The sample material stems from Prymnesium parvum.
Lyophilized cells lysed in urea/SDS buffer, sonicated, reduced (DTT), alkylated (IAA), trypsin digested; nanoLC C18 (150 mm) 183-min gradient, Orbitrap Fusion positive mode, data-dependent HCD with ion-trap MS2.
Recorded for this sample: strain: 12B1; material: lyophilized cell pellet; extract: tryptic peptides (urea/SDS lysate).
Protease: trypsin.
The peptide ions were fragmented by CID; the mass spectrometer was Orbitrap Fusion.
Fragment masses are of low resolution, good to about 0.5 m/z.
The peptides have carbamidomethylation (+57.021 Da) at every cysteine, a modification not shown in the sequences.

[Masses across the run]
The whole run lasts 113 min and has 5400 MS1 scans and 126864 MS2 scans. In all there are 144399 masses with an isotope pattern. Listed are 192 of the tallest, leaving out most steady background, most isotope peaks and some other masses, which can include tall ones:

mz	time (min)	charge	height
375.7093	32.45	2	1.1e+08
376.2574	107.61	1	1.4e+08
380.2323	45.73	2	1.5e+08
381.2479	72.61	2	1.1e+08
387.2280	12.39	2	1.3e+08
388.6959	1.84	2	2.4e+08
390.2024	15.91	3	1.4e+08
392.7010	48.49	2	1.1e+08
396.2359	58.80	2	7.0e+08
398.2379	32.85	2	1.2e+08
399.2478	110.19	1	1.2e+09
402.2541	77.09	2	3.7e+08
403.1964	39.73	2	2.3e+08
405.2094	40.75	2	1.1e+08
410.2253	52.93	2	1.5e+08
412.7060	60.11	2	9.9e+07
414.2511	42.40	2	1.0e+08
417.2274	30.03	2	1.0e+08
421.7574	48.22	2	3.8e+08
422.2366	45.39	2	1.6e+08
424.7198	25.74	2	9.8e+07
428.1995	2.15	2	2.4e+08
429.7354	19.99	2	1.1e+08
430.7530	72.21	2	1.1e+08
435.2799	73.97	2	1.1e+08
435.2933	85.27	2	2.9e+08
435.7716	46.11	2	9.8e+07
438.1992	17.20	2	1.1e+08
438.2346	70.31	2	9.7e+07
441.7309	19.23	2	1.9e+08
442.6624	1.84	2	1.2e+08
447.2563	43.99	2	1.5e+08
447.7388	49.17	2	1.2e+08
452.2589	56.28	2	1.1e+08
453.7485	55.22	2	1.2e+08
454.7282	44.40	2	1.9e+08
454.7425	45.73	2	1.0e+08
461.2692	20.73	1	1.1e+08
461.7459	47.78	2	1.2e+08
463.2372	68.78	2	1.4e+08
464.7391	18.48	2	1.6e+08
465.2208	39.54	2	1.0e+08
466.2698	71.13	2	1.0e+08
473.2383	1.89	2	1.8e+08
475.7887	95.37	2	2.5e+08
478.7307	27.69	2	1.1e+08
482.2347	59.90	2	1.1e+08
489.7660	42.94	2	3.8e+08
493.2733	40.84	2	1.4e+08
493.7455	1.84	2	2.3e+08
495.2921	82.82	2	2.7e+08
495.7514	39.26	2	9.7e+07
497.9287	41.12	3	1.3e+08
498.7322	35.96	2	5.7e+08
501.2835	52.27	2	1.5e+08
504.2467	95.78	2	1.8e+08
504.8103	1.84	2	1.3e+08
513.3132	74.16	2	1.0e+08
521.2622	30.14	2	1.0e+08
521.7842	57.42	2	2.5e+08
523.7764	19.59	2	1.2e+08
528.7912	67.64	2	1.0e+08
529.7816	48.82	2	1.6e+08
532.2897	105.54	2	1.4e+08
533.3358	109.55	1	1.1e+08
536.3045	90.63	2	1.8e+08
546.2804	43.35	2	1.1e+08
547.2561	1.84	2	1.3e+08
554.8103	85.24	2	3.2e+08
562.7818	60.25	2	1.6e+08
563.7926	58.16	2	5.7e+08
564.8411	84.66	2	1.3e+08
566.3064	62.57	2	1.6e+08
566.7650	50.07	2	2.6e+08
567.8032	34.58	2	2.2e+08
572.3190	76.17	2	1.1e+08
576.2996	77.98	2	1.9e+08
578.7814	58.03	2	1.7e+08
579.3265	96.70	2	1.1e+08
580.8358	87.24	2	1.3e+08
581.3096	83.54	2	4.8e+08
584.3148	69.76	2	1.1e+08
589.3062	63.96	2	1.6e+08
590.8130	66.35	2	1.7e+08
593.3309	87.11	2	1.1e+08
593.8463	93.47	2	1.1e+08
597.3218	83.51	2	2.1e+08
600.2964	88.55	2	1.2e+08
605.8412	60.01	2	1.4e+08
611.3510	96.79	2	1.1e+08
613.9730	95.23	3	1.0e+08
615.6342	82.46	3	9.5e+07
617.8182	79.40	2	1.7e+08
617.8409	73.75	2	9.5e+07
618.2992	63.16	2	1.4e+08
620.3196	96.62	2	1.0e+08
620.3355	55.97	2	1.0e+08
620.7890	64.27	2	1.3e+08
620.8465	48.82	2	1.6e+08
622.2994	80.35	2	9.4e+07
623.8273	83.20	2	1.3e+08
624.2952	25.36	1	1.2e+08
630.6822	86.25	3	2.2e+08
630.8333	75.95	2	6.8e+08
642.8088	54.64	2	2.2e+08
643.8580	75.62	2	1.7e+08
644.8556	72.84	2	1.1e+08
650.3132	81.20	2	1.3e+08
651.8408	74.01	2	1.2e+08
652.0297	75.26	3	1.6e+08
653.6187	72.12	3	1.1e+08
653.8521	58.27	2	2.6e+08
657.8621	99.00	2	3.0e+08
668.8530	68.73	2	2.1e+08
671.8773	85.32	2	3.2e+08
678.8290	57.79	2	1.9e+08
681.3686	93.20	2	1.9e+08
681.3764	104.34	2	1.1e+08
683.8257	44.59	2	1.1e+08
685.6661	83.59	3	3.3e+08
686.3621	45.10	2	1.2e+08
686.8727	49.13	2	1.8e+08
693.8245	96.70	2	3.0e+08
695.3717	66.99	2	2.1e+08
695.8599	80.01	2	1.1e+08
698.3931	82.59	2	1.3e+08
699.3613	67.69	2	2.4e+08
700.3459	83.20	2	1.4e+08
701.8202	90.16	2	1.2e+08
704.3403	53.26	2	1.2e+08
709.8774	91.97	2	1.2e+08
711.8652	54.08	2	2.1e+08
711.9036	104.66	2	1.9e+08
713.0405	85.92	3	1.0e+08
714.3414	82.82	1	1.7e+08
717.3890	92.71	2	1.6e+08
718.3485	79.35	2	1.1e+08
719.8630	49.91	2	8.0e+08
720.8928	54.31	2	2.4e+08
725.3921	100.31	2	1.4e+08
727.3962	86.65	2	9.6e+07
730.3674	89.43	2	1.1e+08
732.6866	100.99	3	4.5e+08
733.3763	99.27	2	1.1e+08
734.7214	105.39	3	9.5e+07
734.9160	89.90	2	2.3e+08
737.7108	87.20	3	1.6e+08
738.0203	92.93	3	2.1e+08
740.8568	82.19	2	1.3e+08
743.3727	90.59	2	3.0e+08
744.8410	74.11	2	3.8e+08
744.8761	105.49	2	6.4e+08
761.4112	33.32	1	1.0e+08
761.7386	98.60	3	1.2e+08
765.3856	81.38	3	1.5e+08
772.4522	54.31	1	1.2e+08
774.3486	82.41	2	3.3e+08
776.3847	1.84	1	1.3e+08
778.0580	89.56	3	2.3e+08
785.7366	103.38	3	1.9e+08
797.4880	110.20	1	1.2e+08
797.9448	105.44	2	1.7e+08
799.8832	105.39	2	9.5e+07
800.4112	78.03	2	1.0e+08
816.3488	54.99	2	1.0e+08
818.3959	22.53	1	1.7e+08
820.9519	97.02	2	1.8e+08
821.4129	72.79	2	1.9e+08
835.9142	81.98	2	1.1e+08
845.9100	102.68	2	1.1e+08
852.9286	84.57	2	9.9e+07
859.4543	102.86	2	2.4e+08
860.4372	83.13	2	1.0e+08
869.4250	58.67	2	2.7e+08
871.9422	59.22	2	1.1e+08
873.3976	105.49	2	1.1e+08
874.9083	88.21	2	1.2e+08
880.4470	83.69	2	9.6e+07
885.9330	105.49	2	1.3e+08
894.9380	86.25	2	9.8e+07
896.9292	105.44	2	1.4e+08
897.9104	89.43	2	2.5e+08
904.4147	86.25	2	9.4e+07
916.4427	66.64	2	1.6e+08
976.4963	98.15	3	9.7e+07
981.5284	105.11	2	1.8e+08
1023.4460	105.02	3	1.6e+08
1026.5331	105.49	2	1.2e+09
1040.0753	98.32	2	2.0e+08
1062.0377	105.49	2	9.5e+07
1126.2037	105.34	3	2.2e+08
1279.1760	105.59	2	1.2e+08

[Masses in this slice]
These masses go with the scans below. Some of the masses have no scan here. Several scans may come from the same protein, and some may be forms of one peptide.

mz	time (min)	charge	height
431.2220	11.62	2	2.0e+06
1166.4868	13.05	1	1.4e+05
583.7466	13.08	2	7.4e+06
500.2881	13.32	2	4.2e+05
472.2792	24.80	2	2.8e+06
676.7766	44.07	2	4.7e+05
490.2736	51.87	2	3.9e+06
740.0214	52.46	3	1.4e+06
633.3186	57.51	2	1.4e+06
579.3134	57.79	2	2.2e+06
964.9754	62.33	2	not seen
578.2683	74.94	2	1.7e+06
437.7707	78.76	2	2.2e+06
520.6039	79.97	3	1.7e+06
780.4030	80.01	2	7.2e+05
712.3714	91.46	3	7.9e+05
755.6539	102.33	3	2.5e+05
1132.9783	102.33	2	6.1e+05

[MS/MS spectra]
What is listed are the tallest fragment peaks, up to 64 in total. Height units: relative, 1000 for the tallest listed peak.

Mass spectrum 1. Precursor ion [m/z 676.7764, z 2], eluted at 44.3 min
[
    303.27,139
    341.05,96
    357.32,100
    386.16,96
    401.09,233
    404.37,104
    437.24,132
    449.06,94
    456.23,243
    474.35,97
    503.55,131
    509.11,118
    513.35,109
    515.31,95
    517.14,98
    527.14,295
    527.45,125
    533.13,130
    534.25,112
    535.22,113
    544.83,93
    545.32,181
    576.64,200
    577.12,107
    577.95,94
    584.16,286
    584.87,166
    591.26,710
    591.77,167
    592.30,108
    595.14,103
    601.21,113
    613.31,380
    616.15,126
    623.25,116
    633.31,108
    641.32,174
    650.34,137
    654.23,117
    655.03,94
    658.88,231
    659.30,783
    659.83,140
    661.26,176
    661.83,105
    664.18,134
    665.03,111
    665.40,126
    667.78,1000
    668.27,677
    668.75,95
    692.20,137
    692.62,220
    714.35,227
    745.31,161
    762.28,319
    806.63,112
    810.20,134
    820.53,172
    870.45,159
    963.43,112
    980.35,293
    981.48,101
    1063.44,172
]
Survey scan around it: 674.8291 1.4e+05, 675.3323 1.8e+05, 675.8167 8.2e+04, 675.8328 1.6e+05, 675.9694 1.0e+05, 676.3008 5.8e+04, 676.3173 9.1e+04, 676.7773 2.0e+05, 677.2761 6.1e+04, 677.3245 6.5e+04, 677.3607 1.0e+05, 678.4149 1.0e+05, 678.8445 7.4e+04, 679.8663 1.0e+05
Assignment: DADACQTPGFDR, very strong
Fragment assignments:
- 437.24: y3
- 515.31: b5-H2O
- 533.13: b5
- 591.26: y5
- 661.26: b6
- 667.78: precursor-H2O++
- 692.20: y6
- 745.31: b7-NH3
- 762.28: b7
- 820.53: y7
- 980.35: y8
- 981.48: y8 iso1
- 1063.44: b10

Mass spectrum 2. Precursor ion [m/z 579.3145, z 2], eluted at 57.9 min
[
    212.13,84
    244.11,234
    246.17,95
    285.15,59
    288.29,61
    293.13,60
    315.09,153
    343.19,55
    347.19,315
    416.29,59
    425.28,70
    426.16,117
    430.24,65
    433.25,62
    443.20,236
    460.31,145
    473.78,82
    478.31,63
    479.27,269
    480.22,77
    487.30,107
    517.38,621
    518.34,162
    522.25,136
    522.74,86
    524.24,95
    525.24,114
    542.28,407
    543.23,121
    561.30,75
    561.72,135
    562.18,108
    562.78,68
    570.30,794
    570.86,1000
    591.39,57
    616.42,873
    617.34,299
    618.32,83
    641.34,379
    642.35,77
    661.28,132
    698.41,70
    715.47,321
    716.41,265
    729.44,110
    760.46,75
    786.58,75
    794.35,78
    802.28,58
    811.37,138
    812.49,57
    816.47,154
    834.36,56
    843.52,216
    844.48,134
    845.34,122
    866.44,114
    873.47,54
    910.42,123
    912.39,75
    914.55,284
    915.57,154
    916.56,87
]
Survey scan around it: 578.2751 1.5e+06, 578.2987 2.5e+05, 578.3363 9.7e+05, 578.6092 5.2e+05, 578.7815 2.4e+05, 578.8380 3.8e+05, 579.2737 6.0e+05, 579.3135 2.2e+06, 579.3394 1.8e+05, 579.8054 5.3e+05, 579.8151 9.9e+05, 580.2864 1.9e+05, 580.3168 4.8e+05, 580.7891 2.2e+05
Assignment: DQAGAVVGLTAR, very strong
Fragment assignments:
- 244.11: b2
- 246.17: y2
- 315.09: b3
- 347.19: y3
- 425.28: b5-H2O
- 426.16: b5-NH3
- 443.20: b5
- 460.31: y4
- 517.38: y5
- 518.34: y5 iso1
- 524.24: b6-H2O
- 525.24: b6-NH3
- 542.28: b6
- 543.23: b6 iso1
- 570.30: precursor-H2O++
- 616.42: y6
- 617.34: y6 iso1
- 641.34: b7
- 642.35: b7 iso1
- 715.47: y7
- 786.58: y8
- 794.35: b9-NH3
- 811.37: b9
- 812.49: b9 iso1
- 843.52: y9
- 844.48: y9 iso1
- 912.39: b10
- 914.55: y10
- 915.57: y10 iso1

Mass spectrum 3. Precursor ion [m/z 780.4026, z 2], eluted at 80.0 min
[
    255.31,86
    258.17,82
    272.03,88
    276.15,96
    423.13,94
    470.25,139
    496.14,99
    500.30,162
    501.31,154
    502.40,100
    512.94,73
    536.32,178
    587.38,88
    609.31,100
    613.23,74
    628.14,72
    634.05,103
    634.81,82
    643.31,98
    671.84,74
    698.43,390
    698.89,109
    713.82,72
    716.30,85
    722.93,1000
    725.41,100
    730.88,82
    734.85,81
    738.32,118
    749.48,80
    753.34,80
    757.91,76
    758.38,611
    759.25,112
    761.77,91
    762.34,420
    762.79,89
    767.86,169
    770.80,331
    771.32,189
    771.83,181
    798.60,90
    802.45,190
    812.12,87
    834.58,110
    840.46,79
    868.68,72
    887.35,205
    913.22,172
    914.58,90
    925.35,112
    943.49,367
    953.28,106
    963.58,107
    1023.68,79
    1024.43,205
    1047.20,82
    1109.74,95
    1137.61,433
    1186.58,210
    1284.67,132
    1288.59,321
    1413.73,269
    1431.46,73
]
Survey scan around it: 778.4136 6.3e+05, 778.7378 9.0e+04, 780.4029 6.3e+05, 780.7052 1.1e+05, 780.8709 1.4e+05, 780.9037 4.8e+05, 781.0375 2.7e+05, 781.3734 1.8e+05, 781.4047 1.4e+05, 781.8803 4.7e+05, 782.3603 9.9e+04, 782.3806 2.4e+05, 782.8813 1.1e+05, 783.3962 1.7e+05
Assignment: DRPVEENLALFEK, very strong
Fragment assignments:
- 258.17: y2-H2O
- 272.03: b2
- 276.15: y2
- 423.13: y3
- 512.94: b9++
- 536.32: y4
- 713.82: y12-H2O++
- 722.93: y12++
- 771.32: precursor-H2O++
- 834.58: y7
- 840.46: b7
- 963.58: y8
- 1024.43: b9
- 1137.61: b10
- 1284.67: b11
- 1288.59: y11
- 1413.73: b12

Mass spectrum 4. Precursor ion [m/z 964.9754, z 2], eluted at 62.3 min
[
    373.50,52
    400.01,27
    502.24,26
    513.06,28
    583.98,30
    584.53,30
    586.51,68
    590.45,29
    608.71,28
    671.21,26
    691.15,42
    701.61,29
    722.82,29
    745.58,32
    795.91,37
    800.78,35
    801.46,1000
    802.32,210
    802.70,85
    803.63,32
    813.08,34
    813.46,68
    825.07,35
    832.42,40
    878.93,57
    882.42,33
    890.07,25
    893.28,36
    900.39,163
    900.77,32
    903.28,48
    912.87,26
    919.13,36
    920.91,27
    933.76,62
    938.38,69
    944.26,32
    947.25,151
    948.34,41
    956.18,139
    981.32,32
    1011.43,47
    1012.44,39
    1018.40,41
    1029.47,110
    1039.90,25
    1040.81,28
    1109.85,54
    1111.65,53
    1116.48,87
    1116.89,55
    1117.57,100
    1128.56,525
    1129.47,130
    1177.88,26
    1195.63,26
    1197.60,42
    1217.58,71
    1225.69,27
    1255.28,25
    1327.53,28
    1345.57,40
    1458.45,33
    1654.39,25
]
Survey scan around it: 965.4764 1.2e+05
Assignment: ALQEAAQTSEVPSDEVVR, very strong
Fragment assignments:
- 502.24: y4
- 513.06: b5
- 801.46: y7
- 802.32: y7 iso1
- 813.46: b8
- 900.39: y8 or b9
- 956.18: precursor-H2O++
- 1029.47: y9 or b10
- 1111.65: b11-NH3
- 1116.48: y10
- 1128.56: b11
- 1129.47: b11 iso1
- 1197.60: a12
- 1217.58: y11
- 1225.69: b12
- 1327.53: y12-H2O
- 1345.57: y12

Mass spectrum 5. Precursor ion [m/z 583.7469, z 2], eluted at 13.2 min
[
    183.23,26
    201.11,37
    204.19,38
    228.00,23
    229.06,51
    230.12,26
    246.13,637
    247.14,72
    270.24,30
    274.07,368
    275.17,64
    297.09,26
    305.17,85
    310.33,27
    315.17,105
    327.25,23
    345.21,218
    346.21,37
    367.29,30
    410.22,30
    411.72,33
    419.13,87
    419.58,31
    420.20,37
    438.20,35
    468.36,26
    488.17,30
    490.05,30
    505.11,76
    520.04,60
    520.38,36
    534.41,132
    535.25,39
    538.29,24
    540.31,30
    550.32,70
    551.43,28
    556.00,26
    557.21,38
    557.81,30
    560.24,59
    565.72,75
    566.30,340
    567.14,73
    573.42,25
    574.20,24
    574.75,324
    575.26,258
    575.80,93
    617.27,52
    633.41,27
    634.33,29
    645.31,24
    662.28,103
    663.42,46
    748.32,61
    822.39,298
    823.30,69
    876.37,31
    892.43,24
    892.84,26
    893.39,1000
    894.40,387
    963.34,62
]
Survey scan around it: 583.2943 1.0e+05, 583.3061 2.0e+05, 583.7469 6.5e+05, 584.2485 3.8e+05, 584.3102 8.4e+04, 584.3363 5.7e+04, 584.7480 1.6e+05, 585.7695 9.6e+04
Assignment: CIACQDNTGK, very strong
Fragment assignments:
- 204.19: y2
- 246.13: a2
- 274.07: b2
- 305.17: y3
- 327.25: b3-H2O
- 345.21: b3
- 419.13: y4
- 505.11: b4
- 534.41: y5
- 535.25: y5 iso1
- 574.75: precursor-H2O++
- 633.41: b5
- 645.31: y6-NH3
- 662.28: y6
- 663.42: y6 iso1
- 748.32: b6
- 822.39: y7
- 823.30: y7 iso1
- 876.37: y8-NH3
- 893.39: y8
- 894.40: y8 iso1
- 963.34: b8

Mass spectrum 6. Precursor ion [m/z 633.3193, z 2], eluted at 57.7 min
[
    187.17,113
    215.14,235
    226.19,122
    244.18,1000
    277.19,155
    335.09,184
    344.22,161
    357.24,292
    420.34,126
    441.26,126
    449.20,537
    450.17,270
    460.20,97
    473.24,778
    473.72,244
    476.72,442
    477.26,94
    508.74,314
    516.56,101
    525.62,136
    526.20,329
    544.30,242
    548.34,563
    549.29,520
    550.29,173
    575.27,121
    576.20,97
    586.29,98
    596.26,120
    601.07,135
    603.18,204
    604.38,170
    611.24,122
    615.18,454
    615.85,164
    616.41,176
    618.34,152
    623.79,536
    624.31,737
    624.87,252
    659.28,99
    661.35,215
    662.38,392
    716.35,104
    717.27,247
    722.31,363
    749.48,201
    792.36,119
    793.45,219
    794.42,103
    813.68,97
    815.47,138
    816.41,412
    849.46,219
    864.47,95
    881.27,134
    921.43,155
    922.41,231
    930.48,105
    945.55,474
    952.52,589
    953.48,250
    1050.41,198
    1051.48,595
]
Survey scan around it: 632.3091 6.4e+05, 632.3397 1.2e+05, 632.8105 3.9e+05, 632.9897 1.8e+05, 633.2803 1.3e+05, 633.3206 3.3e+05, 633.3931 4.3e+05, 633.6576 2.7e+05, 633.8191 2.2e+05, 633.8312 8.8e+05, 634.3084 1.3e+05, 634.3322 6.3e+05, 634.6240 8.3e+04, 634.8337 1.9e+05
Assignment: TIETVDFQANK, weak
Fragment assignments:
- 187.17: a2
- 215.14: b2
- 344.22: b3
- 460.20: y4
- 526.20: y9++ or b5-H2O
- 544.30: b5
- 624.31: precursor-H2O++
- 659.28: b6
- 722.31: y6
- 922.41: y8
- 1051.48: y9

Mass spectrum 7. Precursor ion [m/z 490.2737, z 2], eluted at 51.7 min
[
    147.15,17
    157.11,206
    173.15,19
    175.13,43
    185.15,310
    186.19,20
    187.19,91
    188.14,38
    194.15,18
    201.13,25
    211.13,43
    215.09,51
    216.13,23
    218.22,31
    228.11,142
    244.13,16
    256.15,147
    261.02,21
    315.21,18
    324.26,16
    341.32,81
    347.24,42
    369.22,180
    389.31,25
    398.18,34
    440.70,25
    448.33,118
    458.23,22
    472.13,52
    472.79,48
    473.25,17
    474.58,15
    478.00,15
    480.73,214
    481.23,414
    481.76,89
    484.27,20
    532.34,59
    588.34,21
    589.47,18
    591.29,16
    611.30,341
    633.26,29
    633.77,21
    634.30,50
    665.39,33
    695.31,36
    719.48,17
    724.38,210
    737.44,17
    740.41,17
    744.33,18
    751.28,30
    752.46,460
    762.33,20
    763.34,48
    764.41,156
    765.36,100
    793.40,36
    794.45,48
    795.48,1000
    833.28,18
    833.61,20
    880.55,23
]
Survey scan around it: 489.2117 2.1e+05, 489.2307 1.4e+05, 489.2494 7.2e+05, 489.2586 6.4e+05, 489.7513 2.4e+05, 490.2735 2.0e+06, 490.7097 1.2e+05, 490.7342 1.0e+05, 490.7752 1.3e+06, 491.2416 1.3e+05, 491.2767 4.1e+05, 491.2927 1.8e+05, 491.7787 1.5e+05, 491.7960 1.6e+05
Assignment: AIALYTEAK, very strong
Fragment assignments:
- 147.15: y1
- 157.11: a2
- 185.15: b2
- 201.13: y2-NH3
- 218.22: y2
- 228.11: a3
- 256.15: b3
- 341.32: a4
- 347.24: y3
- 369.22: b4
- 398.18: y7++
- 448.33: y4
- 481.23: precursor-H2O++
- 532.34: b5
- 611.30: y5
- 633.26: b6
- 724.38: y6
- 795.48: y7

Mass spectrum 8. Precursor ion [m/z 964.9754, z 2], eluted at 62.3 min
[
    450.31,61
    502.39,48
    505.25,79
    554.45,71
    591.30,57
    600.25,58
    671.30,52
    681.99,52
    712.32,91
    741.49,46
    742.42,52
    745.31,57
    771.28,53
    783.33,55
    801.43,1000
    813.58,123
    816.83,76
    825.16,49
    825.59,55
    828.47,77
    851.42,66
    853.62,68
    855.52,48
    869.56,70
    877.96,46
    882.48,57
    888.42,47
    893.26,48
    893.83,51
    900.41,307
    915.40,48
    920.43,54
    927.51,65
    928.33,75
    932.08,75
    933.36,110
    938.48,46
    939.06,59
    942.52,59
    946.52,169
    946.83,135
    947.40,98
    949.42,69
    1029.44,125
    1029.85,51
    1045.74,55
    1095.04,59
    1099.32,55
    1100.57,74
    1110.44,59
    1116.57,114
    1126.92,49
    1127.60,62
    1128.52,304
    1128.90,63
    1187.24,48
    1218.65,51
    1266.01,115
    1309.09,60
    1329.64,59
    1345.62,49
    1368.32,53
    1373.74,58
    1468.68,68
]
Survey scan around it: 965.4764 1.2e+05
The same precursor as scan 4 and at about the same time. The peaks in common include that scan's b11, y4, y7, y10 and y12.
Assignment: ALQEAAQTSEVPSDEVVR, strong
Fragment assignments:
- 502.39: y4
- 712.32: b7
- 783.33: y7-H2O
- 801.43: y7
- 900.41: y8 or b9
- 1029.44: y9 or b10
- 1100.57: a11
- 1110.44: b11-H2O
- 1116.57: y10
- 1128.52: b11
- 1345.62: y12

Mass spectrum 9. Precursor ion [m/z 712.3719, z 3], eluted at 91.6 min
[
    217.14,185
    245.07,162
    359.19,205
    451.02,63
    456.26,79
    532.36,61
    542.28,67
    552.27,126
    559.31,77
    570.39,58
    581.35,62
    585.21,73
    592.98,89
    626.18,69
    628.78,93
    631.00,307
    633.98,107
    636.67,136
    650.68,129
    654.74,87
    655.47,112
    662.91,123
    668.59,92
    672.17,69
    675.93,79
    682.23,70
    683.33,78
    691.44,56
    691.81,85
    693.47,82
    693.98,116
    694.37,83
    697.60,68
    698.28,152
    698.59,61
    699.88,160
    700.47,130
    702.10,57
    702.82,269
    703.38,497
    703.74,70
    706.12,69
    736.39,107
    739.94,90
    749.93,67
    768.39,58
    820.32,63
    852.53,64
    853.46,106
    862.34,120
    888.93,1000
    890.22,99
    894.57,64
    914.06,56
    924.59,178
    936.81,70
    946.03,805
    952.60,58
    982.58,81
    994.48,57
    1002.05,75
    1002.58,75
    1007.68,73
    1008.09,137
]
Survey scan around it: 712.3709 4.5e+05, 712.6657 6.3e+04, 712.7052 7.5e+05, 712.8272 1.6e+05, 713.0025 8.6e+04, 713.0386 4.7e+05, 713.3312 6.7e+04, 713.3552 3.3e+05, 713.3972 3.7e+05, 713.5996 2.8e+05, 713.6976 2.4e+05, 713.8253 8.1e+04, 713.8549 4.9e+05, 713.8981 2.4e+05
Assignment: MLNPNSLTVCHGLIEPALR, very strong
Fragment assignments:
- 217.14: a2
- 245.07: b2
- 359.19: y3 or b3
- 552.27: b5-H2O
- 570.39: b5
- 585.21: y5
- 631.00: y17+++
- 662.91: b12++
- 683.33: y12++
- 698.28: y6
- 739.94: y13++
- 853.46: b8-H2O
- 888.93: y16++ or b16++
- 924.59: b17++
- 946.03: y17++
- 1002.58: y18++

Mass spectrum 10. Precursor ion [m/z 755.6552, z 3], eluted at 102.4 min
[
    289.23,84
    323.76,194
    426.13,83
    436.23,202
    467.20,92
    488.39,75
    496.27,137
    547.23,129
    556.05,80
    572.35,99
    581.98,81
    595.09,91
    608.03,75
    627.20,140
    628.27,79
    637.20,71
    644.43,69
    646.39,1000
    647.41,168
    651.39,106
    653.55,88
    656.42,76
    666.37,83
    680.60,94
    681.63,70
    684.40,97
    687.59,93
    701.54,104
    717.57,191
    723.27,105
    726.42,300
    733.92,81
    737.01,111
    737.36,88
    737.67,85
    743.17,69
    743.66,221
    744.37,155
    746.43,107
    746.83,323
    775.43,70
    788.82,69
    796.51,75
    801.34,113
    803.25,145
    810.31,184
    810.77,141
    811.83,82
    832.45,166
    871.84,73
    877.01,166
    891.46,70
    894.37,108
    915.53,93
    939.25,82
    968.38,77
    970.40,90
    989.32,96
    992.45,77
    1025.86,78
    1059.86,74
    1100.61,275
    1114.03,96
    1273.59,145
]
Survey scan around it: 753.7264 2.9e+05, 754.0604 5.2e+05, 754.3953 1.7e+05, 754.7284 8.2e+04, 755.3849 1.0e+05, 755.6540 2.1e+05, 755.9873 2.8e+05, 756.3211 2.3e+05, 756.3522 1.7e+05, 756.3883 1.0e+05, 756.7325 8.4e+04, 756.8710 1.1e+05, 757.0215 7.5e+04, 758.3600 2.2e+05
Assignment: VGYFCVDEDSTCDAPLFNR, very strong
Fragment assignments:
- 289.23: y2
- 323.76: y5++
- 436.23: y3
- 467.20: b4
- 547.23: y9++
- 581.98: y10-H2O++
- 627.20: b5
- 637.20: b11++
- 646.39: y5
- 647.41: y5 iso1
- 717.57: y6 or b12++
- 726.42: b6
- 801.34: b14-H2O++
- 810.31: b14++
- 832.45: y7
- 915.53: b16++
- 970.40: b8
- 989.32: b17++
- 992.45: y8
- 1273.59: b11

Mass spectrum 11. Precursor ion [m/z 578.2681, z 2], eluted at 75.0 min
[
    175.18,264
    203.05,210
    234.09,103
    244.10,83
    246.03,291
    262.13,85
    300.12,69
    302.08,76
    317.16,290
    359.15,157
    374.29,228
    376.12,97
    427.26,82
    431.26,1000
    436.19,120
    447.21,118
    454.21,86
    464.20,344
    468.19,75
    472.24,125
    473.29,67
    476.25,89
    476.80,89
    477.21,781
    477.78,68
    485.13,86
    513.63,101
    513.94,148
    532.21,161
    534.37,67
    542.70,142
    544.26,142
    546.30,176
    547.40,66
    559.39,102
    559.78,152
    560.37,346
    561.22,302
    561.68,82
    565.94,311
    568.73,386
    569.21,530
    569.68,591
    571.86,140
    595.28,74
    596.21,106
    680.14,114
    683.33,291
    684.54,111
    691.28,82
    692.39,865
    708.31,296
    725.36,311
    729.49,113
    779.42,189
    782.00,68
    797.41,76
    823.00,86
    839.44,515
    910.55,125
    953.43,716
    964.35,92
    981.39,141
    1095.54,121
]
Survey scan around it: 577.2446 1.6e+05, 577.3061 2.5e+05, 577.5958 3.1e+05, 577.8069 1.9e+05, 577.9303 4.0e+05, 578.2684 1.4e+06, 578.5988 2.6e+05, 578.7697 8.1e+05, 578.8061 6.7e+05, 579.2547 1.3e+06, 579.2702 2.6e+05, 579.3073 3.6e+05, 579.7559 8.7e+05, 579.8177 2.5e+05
Assignment: AMNFNFGQAR, very strong
Fragment assignments:
- 175.18: y1
- 203.05: b2
- 246.03: y2
- 300.12: b3-NH3
- 317.16: b3
- 374.29: y3
- 431.26: y4
- 436.19: a4
- 447.21: b4-NH3
- 464.20: b4
- 477.21: y8++
- 542.70: y9++
- 569.68: precursor-H2O++
- 692.39: y6
- 708.31: b6-NH3
- 725.36: b6
- 839.44: y7
- 910.55: b8
- 953.43: y8
- 964.35: b9-NH3
- 981.39: b9

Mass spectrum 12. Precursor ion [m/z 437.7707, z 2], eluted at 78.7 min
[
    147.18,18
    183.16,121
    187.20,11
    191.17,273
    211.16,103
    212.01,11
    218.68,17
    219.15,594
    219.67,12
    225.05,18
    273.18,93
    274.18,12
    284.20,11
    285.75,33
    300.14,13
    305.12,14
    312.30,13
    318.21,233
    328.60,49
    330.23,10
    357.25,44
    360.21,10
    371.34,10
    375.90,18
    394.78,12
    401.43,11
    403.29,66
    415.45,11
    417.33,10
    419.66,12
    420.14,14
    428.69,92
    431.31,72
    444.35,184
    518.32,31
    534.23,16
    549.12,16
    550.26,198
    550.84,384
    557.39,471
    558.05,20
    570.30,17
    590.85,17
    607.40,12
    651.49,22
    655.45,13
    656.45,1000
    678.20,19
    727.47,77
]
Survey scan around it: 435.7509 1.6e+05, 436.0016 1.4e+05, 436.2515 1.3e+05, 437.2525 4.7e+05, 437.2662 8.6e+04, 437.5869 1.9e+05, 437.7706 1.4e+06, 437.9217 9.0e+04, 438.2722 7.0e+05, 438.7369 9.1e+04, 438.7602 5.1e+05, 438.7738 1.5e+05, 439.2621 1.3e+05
Assignment: FAVLSPLK, very strong
Fragment assignments:
- 191.17: a2
- 219.15: b2
- 318.21: b3
- 328.60: y6++
- 357.25: y3
- 403.29: a4
- 428.69: precursor-H2O++
- 431.31: b4
- 444.35: y4
- 518.32: b5
- 557.39: y5
- 656.45: y6
- 727.47: y7

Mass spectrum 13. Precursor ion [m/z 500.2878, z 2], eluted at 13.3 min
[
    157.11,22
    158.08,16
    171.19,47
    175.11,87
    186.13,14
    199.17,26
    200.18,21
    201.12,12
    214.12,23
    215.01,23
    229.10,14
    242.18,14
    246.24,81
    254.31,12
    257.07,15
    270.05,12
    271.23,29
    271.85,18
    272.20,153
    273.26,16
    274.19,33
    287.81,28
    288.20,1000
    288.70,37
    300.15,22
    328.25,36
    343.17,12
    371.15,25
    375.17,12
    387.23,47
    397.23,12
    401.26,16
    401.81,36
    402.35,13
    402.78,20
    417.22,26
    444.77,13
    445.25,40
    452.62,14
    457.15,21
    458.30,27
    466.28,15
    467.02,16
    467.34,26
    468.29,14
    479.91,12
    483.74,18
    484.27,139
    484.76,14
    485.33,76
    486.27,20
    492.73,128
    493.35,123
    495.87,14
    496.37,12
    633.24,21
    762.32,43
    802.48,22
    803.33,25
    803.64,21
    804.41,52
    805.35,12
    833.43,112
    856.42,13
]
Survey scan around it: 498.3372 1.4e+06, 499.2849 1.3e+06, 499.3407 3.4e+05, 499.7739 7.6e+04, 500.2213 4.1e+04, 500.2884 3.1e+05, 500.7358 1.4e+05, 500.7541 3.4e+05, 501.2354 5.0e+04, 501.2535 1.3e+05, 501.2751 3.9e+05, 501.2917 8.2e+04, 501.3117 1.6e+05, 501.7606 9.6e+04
Assignment: not identified

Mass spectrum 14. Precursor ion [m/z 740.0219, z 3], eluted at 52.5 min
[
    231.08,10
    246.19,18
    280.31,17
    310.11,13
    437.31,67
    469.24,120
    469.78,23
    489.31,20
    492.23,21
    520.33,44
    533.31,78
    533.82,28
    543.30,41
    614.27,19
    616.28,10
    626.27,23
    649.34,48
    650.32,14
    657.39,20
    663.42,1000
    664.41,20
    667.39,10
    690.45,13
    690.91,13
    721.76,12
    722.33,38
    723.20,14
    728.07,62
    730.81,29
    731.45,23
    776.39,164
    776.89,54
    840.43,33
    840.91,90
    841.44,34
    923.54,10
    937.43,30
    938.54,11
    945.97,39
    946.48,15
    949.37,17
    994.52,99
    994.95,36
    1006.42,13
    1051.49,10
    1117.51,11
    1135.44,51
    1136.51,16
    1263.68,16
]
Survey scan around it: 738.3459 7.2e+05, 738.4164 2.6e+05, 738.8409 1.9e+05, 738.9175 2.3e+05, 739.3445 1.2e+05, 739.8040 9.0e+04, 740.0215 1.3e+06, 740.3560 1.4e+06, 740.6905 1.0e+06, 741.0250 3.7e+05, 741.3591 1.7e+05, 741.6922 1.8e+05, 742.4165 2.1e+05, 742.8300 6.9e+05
Assignment: ETPPLEGDQGEKPPEAPAEAR, very strong
Fragment assignments:
- 469.24: y9++
- 520.33: b5-H2O
- 533.31: y10++
- 543.30: y5
- 626.27: y12++
- 649.34: b6-H2O
- 650.32: b6-H2O iso1
- 663.42: y19+++
- 776.39: y15++
- 840.43: y8
- 840.91: y16++
- 937.43: y9
- 938.54: y9 iso1
- 945.97: y18++
- 994.52: y19++
- 1135.44: b11-H2O
- 1136.51: b11-H2O iso1

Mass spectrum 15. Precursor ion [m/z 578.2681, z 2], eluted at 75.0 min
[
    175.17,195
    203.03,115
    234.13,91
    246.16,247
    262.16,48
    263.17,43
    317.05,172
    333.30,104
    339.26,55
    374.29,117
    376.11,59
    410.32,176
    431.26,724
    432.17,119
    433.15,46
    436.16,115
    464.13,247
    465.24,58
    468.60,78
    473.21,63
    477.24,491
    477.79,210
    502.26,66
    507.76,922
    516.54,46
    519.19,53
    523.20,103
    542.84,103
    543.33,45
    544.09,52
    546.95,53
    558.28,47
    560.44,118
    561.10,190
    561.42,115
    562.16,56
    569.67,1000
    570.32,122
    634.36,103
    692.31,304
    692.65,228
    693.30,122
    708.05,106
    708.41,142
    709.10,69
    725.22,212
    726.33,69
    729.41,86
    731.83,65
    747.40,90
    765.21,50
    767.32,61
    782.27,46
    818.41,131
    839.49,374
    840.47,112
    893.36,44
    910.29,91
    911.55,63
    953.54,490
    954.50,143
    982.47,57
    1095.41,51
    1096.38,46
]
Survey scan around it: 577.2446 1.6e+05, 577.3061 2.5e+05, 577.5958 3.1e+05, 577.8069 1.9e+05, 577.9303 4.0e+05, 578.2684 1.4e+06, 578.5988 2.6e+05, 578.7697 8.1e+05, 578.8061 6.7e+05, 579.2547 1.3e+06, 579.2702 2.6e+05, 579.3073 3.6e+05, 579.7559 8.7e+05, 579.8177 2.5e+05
The same precursor as scan 11 and at about the same time. Shared peaks include that scan's y2, y3, y4, y6, y7, y8, y8++ and y9++.
Assignment: AMNFNFGQAR, very strong
Fragment assignments:
- 175.17: y1 or a2
- 203.03: b2
- 246.16: y2
- 317.05: b3
- 374.29: y3
- 431.26: y4
- 432.17: y4 iso1
- 436.16: a4
- 464.13: b4
- 465.24: b4 iso1
- 477.24: y8++
- 542.84: y9++
- 561.10: b5-NH3 or y5-NH3
- 569.67: precursor-H2O++
- 692.31: y6
- 708.41: b6-NH3
- 725.22: b6
- 726.33: b6 iso1
- 765.21: b7-NH3
- 782.27: b7
- 839.49: y7
- 840.47: y7 iso1
- 893.36: b8-NH3
- 910.29: b8
- 953.54: y8
- 954.50: y8 iso1

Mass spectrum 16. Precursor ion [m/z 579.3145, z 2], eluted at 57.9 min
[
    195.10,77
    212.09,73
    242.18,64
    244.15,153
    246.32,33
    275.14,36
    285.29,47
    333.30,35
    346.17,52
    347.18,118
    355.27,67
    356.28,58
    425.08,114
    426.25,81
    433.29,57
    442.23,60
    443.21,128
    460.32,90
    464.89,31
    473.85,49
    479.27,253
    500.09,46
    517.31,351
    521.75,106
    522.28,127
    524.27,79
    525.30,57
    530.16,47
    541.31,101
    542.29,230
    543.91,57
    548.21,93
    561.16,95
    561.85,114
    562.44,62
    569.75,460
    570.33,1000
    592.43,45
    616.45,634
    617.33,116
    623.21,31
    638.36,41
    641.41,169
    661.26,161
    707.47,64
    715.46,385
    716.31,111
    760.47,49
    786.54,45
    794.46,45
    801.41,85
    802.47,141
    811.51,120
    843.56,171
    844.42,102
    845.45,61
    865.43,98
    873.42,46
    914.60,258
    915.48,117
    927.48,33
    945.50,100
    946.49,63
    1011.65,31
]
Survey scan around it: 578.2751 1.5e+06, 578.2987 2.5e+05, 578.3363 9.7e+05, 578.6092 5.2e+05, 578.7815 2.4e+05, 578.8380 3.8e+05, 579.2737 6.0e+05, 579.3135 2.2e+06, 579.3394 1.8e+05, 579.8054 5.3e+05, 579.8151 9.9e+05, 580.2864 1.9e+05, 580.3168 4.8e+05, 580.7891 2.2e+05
The same precursor as scan 2 and at about the same time. The peaks in common include scan 2's y3, y4, y5, y6, y7, y8, y9 and y10.
Assignment: DQAGAVVGLTAR, very strong
Fragment assignments:
- 244.15: b2
- 246.32: y2
- 347.18: y3
- 355.27: b4-NH3
- 442.23: y4-H2O
- 443.21: b5
- 460.32: y4
- 517.31: y5
- 521.75: y11++
- 524.27: b6-H2O
- 542.29: b6
- 570.33: precursor-H2O++
- 616.45: y6
- 617.33: y6 iso1
- 641.41: b7
- 715.46: y7
- 716.31: y7 iso1
- 786.54: y8
- 794.46: b9-NH3
- 811.51: b9
- 843.56: y9
- 844.42: y9 iso1
- 914.60: y10
- 915.48: y10 iso1

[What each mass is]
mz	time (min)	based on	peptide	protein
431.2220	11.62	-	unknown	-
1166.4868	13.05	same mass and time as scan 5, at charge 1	CIACQDNTGK	Enoyl reductase (ER) domain-containing protein (A0AB34JWU6)
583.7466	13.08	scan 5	CIACQDNTGK	Enoyl reductase (ER) domain-containing protein (A0AB34JWU6)
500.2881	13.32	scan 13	unknown	-
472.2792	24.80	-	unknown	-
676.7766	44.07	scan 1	DADACQTPGFDR	4-hydroxyphenylpyruvate dioxygenase (A0AB34JLC0)
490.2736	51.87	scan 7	AIALYTEAK	glutamine--tRNA ligase (A0AB34ITD5)
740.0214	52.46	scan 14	ETPPLEGDQGEKPPEAPAEAR	glutamine--tRNA ligase (A0AB34ITD5)
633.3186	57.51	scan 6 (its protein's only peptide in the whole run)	TIETVDFQANK (uncertain)	Uncharacterized protein (A0AB34IC94), if the peptide is right (rests on one peptide)
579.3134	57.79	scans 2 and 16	DQAGAVVGLTAR	glutamine--tRNA ligase (A0AB34ITD5)
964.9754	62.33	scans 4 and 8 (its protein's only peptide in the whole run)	ALQEAAQTSEVPSDEVVR	PX domain-containing protein (A0AB34JF45) (rests on one peptide)
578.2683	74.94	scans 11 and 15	AMNFNFGQAR	glutamine--tRNA ligase (A0AB34ITD5)
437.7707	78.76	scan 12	FAVLSPLK	glutamine--tRNA ligase (A0AB34ITD5)
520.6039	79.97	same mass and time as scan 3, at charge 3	DRPVEENLALFEK	glutamine--tRNA ligase (A0AB34ITD5)
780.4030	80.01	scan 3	DRPVEENLALFEK	glutamine--tRNA ligase (A0AB34ITD5)
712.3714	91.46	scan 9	MLNPNSLTVCHGLIEPALR	glutamine--tRNA ligase (A0AB34ITD5)
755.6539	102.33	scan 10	VGYFCVDEDSTCDAPLFNR	glutamine--tRNA ligase (A0AB34ITD5)
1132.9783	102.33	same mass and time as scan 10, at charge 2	VGYFCVDEDSTCDAPLFNR	glutamine--tRNA ligase (A0AB34ITD5)

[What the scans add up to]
- Scans 2, 3, 7, 9, 10, 11, 12, 14, 15 and 16: 8 peptides of glutamine--tRNA ligase (AB1Y20_008785, A0AB34ITD5). These scans cover residues 44-52, 71-91, 157-166, 270-282, 468-475, 551-562, 634-652 and 671-689 of its 702 residues.